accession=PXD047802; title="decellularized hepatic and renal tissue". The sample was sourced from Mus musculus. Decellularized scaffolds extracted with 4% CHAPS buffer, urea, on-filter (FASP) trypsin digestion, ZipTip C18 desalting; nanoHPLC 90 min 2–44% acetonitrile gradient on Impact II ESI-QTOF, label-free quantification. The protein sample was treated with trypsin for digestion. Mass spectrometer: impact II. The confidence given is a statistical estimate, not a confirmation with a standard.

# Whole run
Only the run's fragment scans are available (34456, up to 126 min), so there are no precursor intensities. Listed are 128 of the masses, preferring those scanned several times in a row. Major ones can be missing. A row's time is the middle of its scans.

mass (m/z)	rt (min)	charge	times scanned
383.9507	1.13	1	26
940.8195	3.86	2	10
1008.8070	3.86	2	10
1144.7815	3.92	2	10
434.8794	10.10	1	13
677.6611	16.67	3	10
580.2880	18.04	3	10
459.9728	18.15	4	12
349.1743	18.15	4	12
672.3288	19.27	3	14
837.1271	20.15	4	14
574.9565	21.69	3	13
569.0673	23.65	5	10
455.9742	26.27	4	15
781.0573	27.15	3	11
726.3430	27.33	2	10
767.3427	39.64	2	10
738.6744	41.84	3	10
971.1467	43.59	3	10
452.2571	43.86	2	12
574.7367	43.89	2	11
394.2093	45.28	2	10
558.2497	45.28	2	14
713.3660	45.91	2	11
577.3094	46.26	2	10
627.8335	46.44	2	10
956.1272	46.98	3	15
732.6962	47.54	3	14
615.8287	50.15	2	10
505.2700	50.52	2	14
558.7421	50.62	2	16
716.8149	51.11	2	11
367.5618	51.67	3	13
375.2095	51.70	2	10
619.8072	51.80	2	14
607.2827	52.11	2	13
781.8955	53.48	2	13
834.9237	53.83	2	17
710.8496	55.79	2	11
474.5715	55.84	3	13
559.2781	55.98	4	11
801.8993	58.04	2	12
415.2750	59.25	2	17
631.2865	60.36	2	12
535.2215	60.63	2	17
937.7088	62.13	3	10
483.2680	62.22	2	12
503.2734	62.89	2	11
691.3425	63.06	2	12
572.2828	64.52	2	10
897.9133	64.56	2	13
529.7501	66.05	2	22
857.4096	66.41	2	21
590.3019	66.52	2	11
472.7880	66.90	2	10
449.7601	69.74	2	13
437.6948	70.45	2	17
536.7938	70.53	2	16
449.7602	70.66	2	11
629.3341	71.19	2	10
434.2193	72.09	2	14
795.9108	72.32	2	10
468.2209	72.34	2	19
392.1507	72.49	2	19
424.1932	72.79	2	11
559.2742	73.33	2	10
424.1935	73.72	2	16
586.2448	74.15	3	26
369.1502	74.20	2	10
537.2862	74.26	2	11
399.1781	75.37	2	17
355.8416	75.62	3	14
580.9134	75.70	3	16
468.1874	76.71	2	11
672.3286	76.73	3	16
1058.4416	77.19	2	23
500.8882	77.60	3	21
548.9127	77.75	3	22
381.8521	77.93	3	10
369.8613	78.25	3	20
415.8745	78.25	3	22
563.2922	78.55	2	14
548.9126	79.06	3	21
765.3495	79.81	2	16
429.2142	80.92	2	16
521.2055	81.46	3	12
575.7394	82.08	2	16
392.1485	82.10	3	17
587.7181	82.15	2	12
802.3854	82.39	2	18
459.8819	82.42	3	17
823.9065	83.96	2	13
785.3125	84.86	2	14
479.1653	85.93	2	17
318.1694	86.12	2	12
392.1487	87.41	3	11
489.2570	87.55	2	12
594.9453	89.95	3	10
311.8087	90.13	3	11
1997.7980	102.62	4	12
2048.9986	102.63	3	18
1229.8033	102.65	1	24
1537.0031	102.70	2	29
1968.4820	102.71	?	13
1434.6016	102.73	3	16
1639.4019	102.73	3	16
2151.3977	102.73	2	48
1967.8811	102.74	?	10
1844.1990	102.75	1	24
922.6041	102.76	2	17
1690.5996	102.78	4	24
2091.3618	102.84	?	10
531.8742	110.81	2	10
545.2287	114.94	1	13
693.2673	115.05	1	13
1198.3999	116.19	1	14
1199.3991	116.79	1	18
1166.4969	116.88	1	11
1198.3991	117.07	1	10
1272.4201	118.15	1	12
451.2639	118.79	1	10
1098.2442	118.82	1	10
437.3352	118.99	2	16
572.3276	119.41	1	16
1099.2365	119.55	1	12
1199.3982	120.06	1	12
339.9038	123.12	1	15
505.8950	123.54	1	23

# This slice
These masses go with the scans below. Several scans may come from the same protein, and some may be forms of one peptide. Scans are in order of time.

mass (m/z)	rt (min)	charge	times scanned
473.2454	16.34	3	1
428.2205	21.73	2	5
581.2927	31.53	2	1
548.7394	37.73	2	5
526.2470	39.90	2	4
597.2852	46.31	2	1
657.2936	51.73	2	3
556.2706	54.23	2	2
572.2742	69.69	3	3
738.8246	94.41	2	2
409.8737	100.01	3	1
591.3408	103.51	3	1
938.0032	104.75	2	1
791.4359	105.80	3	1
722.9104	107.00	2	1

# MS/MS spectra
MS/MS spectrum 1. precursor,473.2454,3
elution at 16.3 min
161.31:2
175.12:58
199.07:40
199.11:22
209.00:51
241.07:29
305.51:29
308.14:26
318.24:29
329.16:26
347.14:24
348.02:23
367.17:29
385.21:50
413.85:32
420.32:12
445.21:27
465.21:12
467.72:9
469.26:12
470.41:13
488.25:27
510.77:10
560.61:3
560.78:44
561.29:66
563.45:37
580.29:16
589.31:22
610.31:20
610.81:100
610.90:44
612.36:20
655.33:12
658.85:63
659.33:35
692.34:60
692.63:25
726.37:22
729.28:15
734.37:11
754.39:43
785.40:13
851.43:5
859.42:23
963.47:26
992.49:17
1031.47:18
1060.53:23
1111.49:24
Peak assignments: 658.85 -> y11++, 692.34 -> y5, 175.12 -> y1, 385.21 -> b4, 560.78 -> y9++, 199.11 -> b2, 610.31 -> y10++
Candidates, best first:
#1 TPVSQGRPEQYR 0.99
Source protein: Tubulointerstitial nephritis antigen-like (Tinagl1, Q99JR5)

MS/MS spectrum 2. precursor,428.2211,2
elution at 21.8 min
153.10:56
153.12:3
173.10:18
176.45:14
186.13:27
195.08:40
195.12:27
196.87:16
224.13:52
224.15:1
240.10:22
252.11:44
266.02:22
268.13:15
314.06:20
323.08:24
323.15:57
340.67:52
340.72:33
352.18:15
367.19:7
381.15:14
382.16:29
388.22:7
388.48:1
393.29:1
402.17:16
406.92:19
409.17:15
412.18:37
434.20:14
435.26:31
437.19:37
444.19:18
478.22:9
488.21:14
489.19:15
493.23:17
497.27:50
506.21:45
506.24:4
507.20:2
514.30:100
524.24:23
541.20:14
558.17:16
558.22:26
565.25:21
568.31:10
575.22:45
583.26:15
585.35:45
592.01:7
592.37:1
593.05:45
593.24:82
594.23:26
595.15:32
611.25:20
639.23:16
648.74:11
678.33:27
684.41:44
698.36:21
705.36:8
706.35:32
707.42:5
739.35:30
Peak assignments: 593.24 -> b8-H2O, 323.15 -> b4, 506.21 -> b7-H2O, 252.11 -> b3, 195.08 -> b2, 437.19 -> b6, 611.25 -> b8
Candidates, best first:
#1 GHGAGGSSIL 0.95
Source protein: Pancreatic alpha-amylase 2a5 (Amy2a5, P00688)

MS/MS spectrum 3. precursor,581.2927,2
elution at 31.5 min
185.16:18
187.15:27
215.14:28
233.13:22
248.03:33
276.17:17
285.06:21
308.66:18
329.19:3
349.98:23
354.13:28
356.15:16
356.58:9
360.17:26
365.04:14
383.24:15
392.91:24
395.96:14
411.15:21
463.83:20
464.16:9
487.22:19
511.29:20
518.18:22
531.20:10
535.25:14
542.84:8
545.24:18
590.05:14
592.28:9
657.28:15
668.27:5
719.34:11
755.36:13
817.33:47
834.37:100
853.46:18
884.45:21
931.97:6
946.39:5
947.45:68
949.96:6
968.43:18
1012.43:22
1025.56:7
Peak assignments: 834.37 -> y7, 947.45 -> y8, 817.33 -> y7-NH3, 215.14 -> b2, 187.15 -> a2, 360.17 -> y6++, 276.17 -> y2, 719.34 -> y6
Candidates, best first:
#1 TILDQEADTR 0.65
Source protein: Meprin A subunit alpha (Mep1a, P28825), if the peptide is right

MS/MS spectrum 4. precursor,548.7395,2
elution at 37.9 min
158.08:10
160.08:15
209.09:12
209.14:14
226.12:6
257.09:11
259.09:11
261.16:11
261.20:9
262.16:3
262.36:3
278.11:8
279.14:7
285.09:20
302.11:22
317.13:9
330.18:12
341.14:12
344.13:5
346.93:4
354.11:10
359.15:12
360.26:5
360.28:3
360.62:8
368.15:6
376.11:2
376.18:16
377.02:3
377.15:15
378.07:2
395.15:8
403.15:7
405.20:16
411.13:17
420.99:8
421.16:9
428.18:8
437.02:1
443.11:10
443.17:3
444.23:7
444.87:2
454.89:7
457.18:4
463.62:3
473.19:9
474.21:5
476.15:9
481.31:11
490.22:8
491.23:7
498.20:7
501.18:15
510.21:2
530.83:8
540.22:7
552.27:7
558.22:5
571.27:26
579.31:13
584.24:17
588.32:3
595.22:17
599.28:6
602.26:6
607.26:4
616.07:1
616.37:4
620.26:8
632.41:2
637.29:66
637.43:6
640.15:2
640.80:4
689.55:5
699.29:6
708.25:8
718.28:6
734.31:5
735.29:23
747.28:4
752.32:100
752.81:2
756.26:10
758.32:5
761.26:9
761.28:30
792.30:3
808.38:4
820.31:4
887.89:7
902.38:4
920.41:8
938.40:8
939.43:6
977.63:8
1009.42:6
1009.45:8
Peak assignments: 752.32 -> y6, 637.29 -> y5, 735.29 -> y6-NH3, 376.18 -> y3, 473.19 -> y4-NH3, 1009.45 -> y8, 490.22 -> y4, 620.26 -> y5-NH3, 938.40 -> y7, 540.22 -> p-NH3++, 368.15 -> y6-NH3++, 734.31 -> y6-H2O, 607.26 -> b5
Candidates, best first:
#1 SAWDFNDNK 0.99
Source protein: Pancreatic alpha-amylase 2a5 (Amy2a5, P00688)

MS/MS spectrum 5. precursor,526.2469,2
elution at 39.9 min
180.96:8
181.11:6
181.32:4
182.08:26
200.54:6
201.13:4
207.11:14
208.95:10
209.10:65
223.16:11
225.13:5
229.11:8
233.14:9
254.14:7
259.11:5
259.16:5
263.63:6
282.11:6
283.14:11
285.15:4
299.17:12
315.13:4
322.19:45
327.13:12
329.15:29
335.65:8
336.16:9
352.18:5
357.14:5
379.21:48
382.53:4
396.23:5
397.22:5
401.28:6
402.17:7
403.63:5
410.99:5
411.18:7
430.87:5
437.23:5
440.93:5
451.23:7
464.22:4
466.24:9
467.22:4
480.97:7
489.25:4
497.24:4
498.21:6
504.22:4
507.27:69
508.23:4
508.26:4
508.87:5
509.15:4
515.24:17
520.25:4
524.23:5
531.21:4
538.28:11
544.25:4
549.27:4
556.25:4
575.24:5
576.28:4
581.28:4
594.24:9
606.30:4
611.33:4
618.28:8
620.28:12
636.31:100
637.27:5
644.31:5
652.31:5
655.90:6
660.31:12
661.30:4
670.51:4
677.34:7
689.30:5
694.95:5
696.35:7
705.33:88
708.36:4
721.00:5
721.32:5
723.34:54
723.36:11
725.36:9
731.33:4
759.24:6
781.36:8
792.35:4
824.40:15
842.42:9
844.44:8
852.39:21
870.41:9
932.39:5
Peak assignments: 636.31 -> y5, 705.33 -> y6-H2O, 723.34 -> y6, 329.15 -> b4, 852.39 -> y7, 689.30 -> b7, 549.27 -> y4
Candidates, best first:
#1 AAGESSWSTR 0.90
Source protein: KN motif and ankyrin repeat domain-containing protein 4 (Kank4, Q6P9J5)

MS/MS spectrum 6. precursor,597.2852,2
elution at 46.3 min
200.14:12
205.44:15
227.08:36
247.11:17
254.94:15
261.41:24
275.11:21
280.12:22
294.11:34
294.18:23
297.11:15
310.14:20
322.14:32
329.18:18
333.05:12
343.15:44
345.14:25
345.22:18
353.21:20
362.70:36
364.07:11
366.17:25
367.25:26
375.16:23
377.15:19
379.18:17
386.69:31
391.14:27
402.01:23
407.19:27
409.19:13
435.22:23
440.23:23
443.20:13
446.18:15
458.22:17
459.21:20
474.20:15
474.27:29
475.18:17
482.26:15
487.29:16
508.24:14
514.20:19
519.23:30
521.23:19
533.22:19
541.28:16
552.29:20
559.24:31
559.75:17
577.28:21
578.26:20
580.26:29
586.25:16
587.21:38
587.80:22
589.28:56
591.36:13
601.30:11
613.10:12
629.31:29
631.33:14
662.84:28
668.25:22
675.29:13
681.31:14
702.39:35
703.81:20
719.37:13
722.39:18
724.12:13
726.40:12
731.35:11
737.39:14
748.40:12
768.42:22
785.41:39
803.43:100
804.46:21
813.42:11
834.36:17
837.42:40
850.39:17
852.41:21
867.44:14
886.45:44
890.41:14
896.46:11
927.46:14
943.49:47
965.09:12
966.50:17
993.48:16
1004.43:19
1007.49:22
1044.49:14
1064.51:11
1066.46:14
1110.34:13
Peak assignments: 803.43 -> y7, 589.28 -> y5, 785.41 -> y7-H2O, 702.39 -> y6, 474.27 -> y4, 391.14 -> b3, 1007.49 -> y9, 345.22 -> y3, 541.28 -> b5-CH4SO
Candidates, best first:
#1 WGM(ox)TLDEGIR 0.99
Source protein: Tubulointerstitial nephritis antigen-like (Tinagl1, Q99JR5)

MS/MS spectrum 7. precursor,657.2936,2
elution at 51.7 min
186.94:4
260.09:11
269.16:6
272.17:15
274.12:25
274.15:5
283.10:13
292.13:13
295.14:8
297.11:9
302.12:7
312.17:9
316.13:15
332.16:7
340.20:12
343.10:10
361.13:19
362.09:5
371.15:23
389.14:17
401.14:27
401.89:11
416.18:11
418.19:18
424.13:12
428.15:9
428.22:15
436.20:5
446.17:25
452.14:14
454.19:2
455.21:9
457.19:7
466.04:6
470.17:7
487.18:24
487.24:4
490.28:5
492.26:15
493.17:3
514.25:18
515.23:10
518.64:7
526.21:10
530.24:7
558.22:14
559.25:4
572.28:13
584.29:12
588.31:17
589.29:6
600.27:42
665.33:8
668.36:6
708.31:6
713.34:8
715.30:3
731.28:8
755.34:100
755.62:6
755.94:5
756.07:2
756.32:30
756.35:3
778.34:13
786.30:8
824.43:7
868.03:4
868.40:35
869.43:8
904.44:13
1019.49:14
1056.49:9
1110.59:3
Peak assignments: 755.34 -> y7, 446.17 -> b4, 340.20 -> y3, 260.09 -> b3, 269.16 -> y2, 559.25 -> b5
Candidates, best first:
#1 GSDWLGDQDAIH 0.45
Source protein: Succinate dehydrogenase [ubiquinone] flavoprotein subunit, mitochondrial (Sdha, Q8K2B3), if the peptide is right

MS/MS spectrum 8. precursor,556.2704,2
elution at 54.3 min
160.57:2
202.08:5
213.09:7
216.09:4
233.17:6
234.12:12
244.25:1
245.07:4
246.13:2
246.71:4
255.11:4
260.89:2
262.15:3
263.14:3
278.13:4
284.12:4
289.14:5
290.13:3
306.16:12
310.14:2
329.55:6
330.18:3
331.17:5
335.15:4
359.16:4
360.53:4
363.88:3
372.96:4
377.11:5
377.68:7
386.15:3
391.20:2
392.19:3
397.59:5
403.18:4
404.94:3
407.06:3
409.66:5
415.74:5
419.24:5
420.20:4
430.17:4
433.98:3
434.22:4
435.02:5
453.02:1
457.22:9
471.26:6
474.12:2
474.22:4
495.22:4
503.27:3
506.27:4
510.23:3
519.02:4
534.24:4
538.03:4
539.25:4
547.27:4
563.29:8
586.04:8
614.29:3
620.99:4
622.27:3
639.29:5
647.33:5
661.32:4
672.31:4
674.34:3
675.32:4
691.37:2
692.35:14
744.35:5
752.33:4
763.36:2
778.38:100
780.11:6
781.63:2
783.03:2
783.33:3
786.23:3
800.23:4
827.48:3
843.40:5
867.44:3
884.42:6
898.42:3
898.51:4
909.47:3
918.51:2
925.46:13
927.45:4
Peak assignments: 778.38 -> y7, 925.46 -> y8, 306.16 -> a2, 563.29 -> y5, 419.24 -> y3, 506.27 -> y4, 263.14 -> y2
Candidates, best first:
#1 WFSQGSRPF 0.99
Source protein: Pancreatic alpha-amylase 2a5 (Amy2a5, P00688) (or a close relative)

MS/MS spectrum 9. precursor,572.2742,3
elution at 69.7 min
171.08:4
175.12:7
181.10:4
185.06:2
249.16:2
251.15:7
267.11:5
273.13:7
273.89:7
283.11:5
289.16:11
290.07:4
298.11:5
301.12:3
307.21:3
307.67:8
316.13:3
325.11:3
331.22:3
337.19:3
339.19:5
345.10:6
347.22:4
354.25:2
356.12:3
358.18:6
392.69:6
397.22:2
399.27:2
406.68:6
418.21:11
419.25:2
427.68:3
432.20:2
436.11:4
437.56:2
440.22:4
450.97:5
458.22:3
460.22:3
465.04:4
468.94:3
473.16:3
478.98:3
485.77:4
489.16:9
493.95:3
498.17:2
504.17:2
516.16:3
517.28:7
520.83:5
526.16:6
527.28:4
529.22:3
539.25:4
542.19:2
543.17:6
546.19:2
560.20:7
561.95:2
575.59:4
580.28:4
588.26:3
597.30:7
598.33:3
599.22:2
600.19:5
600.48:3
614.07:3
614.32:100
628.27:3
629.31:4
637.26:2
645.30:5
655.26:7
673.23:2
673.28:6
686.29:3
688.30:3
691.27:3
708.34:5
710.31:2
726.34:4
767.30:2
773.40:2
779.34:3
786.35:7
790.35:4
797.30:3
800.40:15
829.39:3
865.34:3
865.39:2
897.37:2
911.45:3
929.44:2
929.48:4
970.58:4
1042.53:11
Peak assignments: 614.32 -> y5, 800.40 -> y6, 1042.53 -> y8, 289.16 -> y2, 418.21 -> y3, 489.16 -> b5, 517.28 -> y4, 560.20 -> b6, 786.35 -> b8, 175.12 -> y1, 655.26 -> b7-H2O, 597.30 -> y5-NH3, 543.17 -> b6-NH3, 673.28 -> b7, 345.10 -> DND internal, 356.12 -> b4-H2O, 316.13 -> EW internal, 911.45 -> y7-H2O, 542.19 -> b6-H2O, 929.44 -> y7
Candidates, best first:
#1 SGDNDAILEWPVENR 0.99
Source protein: Meprin A subunit alpha (Mep1a, P28825)

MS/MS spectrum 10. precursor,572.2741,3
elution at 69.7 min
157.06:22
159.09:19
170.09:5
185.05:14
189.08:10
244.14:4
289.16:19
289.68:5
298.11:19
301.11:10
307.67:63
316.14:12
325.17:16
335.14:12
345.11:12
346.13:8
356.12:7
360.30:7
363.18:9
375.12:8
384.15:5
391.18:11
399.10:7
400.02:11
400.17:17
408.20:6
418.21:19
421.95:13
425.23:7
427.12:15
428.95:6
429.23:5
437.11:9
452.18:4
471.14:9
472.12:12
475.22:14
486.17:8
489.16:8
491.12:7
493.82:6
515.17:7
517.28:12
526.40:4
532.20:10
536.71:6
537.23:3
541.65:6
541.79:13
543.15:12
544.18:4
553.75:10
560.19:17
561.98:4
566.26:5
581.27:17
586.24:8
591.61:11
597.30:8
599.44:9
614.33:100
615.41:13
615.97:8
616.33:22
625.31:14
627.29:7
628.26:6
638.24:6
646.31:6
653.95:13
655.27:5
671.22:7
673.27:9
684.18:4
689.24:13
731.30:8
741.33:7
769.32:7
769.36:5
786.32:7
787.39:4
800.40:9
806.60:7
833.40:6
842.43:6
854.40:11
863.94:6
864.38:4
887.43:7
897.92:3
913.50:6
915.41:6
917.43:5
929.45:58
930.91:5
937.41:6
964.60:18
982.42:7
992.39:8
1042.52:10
Same precursor as scan 9 and at about the same time. Recurring here: that scan's b6, y2, y3, y4, y5, y6, y7 and y8.
Peak assignments: 614.33 -> y5, 307.67 -> y5++, 929.45 -> y7, 289.16 -> y2, 159.09 -> imm(W), 418.21 -> y3, 560.19 -> b6, 517.28 -> y4, 1042.52 -> y8, 673.27 -> b7, 800.40 -> y6, 471.14 -> b5-H2O, 489.16 -> b5, 597.30 -> y5-NH3, 356.12 -> b4-H2O, 915.41 -> b9, 655.27 -> b7-H2O
Candidates, best first:
#1 SGDNDAILEWPVENR 0.99
Source protein: Meprin A subunit alpha (Mep1a, P28825)

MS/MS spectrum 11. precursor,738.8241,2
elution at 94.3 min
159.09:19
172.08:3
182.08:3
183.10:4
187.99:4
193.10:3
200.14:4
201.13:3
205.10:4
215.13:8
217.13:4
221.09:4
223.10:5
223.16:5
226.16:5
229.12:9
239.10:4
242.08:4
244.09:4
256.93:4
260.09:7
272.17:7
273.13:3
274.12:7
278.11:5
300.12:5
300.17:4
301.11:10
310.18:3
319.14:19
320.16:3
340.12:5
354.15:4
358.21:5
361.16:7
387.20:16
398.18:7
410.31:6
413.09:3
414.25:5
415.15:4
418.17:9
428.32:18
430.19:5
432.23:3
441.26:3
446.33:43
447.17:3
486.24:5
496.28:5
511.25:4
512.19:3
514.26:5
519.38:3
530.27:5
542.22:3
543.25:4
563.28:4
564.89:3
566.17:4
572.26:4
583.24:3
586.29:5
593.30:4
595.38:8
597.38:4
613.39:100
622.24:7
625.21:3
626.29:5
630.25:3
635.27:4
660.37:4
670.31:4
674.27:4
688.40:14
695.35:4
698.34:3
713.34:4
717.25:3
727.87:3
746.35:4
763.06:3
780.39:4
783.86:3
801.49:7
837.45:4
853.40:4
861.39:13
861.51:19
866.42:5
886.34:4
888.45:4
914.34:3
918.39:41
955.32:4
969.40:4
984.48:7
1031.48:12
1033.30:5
Peak assignments: 918.39 -> y8, 159.09 -> imm(W), 319.14 -> y2, 861.39 -> y7, 1031.48 -> y9, 260.09 -> b3, 746.35 -> y6, 242.08 -> b3-H2O, 432.23 -> y3, 182.08 -> y1
Candidates, best first:
#1 GSDWLGDQDAIHY 0.99
Source protein: Succinate dehydrogenase [ubiquinone] flavoprotein subunit, mitochondrial (Sdha, Q8K2B3)

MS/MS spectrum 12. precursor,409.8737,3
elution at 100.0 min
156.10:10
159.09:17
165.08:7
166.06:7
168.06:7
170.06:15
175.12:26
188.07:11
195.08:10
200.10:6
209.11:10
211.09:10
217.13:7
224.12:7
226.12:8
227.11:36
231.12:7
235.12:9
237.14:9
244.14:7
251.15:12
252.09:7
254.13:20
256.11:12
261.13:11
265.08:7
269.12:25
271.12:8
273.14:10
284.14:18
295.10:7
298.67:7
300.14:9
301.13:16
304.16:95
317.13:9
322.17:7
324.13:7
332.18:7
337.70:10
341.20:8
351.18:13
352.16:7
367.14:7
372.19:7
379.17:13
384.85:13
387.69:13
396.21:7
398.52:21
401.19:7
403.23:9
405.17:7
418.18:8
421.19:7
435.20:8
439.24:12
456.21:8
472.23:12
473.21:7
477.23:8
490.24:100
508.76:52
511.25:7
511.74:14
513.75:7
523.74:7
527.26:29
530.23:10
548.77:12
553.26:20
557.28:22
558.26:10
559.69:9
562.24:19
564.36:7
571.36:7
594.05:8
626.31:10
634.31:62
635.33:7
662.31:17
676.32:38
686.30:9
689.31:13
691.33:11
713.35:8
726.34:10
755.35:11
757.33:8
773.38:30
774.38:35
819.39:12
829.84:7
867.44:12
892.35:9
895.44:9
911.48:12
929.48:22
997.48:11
Peak assignments: 490.24 -> y3, 304.16 -> y2, 508.76 -> y7++, 676.32 -> y4, 773.38 -> y5, 557.28 -> y8++, 929.48 -> y6, 159.09 -> imm(W), 548.77 -> y8-NH3++, 472.23 -> y3-H2O, 911.48 -> y6-H2O, 755.35 -> y5-H2O, 195.08 -> b2-NH3, 473.21 -> y3-NH3
Candidates, best first:
#1 NPSRPWWER 0.99
Source protein: Pancreatic alpha-amylase 2a5 (Amy2a5, P00688)

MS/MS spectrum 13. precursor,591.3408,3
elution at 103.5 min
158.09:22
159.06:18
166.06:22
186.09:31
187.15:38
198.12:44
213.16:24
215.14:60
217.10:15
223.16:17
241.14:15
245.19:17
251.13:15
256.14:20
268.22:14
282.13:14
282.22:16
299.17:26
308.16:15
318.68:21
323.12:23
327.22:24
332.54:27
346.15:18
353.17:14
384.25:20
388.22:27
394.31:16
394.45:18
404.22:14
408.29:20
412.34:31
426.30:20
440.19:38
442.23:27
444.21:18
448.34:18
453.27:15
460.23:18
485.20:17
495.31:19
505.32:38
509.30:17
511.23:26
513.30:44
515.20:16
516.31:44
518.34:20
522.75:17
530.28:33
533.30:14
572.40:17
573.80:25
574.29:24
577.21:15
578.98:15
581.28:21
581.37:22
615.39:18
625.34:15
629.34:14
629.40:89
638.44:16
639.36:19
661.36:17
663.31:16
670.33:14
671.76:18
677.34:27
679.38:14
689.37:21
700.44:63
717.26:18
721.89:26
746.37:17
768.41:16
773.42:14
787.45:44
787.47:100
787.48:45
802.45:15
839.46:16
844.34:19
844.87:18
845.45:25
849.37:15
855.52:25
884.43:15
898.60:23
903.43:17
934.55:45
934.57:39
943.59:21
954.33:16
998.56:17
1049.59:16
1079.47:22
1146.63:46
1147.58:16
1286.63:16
Peak assignments: 787.47 -> y7, 629.40 -> y5, 700.44 -> y6, 215.14 -> b2, 1146.63 -> y10, 934.55 -> y8, 516.31 -> y4, 513.30 -> b5, 299.17 -> IGQ internal, 573.80 -> y10++, 158.09 -> y1-NH3, 384.25 -> y3-NH3
Candidates, best first:
#1 TIIGQLPDFSAIDLIR 0.99
Source protein: Meprin A subunit alpha (Mep1a, P28825)

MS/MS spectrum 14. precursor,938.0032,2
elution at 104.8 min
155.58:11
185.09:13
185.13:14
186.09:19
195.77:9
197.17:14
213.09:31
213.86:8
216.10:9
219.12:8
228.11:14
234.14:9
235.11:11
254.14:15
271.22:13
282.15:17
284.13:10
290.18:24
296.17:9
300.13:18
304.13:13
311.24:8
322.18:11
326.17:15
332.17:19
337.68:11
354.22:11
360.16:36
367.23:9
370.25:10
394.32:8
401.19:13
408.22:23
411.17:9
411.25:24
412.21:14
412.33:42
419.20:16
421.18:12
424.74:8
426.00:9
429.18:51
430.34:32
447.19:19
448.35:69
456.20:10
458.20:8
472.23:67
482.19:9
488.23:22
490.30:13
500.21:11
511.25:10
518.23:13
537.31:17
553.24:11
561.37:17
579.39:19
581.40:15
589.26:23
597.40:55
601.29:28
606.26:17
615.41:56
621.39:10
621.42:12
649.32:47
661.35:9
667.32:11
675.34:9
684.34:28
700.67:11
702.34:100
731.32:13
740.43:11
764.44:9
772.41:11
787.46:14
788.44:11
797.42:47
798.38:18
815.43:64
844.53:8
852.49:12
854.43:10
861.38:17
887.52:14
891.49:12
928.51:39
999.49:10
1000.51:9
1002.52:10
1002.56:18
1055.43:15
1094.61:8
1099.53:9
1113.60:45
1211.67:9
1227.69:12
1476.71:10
Peak assignments: 702.34 -> b6, 815.43 -> b7, 797.42 -> b7-H2O, 649.32 -> y6, 1113.60 -> b10, 928.51 -> b8, 601.29 -> b5, 684.34 -> b6-H2O, 290.18 -> y3, 589.26 -> PEFNT internal, 326.17 -> LPD internal, 322.18 -> b3-H2O
Candidates, best first:
#1 IPEFNTIIGQLPDFSAI 0.80
Source protein: Meprin A subunit alpha (Mep1a, P28825), if the peptide is right

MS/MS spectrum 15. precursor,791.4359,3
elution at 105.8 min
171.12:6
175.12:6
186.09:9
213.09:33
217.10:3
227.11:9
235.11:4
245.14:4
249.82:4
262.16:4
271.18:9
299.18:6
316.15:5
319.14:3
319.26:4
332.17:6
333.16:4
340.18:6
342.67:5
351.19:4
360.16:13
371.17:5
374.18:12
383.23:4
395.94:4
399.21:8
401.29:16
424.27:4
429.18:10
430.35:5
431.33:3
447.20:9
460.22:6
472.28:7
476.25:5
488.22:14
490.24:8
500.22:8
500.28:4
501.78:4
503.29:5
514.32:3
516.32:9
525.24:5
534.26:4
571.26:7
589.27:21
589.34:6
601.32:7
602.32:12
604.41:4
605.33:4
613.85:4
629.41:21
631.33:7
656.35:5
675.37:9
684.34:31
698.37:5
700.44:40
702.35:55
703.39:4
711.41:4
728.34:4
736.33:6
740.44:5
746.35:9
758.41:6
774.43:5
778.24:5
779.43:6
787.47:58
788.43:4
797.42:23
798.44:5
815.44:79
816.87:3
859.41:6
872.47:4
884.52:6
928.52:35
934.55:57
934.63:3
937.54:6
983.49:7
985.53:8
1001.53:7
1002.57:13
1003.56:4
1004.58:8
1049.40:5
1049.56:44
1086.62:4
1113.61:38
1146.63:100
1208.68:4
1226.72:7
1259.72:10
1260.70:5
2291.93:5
Relative to scan 13, the neutral mass is about 600.29 Da heavier. Recurring here: that scan's y4, y5, y6, y7, y8 and y10. Shifted by that mass: scan 13's b2 to 815.44 (b7 here), b5 to 1113.61 (b10 here).
Peak assignments: 1146.63 -> y10, 815.44 -> b7, 787.47 -> y7, 934.55 -> y8, 702.35 -> b6, 1049.56 -> y9, 700.44 -> y6, 1113.61 -> b10, 928.52 -> b8, 213.09 -> PD internal, 684.34 -> b6-H2O, 797.42 -> b7-H2O, 629.41 -> y5, 589.27 -> PEFNT internal, 401.29 -> y3, 488.22 -> PEFN internal, 374.18 -> PEF internal, 1259.72 -> y11, 271.18 -> y2-NH3, 447.20 -> PDFS internal, 516.32 -> y4, 985.53 -> b9, 175.12 -> y1, 235.11 -> FS internal, 1208.68 -> b11-H2O
Candidates, best first:
#1 IPEFNTIIGQLPDFSAIDLIR 0.99
Source protein: Meprin A subunit alpha (Mep1a, P28825)

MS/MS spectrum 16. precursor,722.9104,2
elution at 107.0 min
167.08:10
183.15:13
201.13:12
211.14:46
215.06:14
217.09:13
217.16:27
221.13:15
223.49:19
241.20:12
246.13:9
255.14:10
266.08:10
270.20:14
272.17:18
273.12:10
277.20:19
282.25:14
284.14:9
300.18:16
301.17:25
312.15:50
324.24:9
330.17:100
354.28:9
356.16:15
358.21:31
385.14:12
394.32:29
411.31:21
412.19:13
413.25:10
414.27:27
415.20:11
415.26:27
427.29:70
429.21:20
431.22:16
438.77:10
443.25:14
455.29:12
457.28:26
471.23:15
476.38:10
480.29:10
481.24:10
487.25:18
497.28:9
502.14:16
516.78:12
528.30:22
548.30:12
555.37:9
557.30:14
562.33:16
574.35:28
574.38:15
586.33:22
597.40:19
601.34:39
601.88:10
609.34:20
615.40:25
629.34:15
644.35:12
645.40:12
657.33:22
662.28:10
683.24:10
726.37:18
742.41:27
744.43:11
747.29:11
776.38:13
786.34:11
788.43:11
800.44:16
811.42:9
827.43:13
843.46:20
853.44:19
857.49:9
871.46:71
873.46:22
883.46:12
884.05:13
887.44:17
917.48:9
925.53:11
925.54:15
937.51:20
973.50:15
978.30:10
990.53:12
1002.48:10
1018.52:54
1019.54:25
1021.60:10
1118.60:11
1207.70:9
Peak assignments: 330.17 -> b3, 871.46 -> b7, 427.29 -> y4, 1018.52 -> b8, 601.34 -> a5, 415.26 -> a4, 217.16 -> y2, 742.41 -> b6, 457.28 -> FPLV internal, 853.44 -> b7-H2O, 629.34 -> b5, 443.25 -> b4, 990.53 -> a8, 415.20 -> DIW internal
Candidates, best first:
#1 LTDIWLEFPLVV 0.99
Source protein: Solute carrier family 22 member 2 (Slc22a2, O70577)

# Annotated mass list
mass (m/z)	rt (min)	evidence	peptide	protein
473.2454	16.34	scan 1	TPVSQGRPEQYR	Tinagl1
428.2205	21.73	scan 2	GHGAGGSSIL	Amy2a5
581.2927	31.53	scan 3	TILDQEADTR (uncertain)	Mep1a, if the peptide is right
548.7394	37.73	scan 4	SAWDFNDNK	Amy2a5
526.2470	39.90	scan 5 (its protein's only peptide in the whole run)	AAGESSWSTR	Kank4 (rests on one peptide)
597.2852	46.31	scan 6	WGM(ox)TLDEGIR	Tinagl1
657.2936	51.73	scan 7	GSDWLGDQDAIH (only a guess)	Sdha, if the peptide is right
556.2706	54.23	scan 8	WFSQGSRPF	Amy2a5 (or a close relative)
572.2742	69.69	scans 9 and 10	SGDNDAILEWPVENR	Mep1a
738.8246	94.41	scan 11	GSDWLGDQDAIHY	Sdha
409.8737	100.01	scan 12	NPSRPWWER	Amy2a5
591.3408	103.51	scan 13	TIIGQLPDFSAIDLIR	Mep1a
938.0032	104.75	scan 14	IPEFNTIIGQLPDFSAI (uncertain)	Mep1a, if the peptide is right
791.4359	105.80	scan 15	IPEFNTIIGQLPDFSAIDLIR	Mep1a
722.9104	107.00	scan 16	LTDIWLEFPLVV	Slc22a2

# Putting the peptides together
- Scans 1 and 6: 2 peptides of Tubulointerstitial nephritis antigen-like (Tinagl1, Q99JR5). These scans cover residues 165-174 and 383-394 of its 466 residues.
- Scans 2, 4, 8 and 12: 4 peptides of Pancreatic alpha-amylase 2a5 (Amy2a5, P00688). These scans cover residues 68-76, 147-155, 233-241 and 316-325 of its 508 residues. 1 of the peptides could also come from a close relative.
- Scans 9, 10, 13 and 15: 3 peptides of Meprin A subunit alpha (Mep1a, P28825). These scans cover residues 231-251 and 491-505 of its 747 residues. Scans 3 and 14 may belong here too.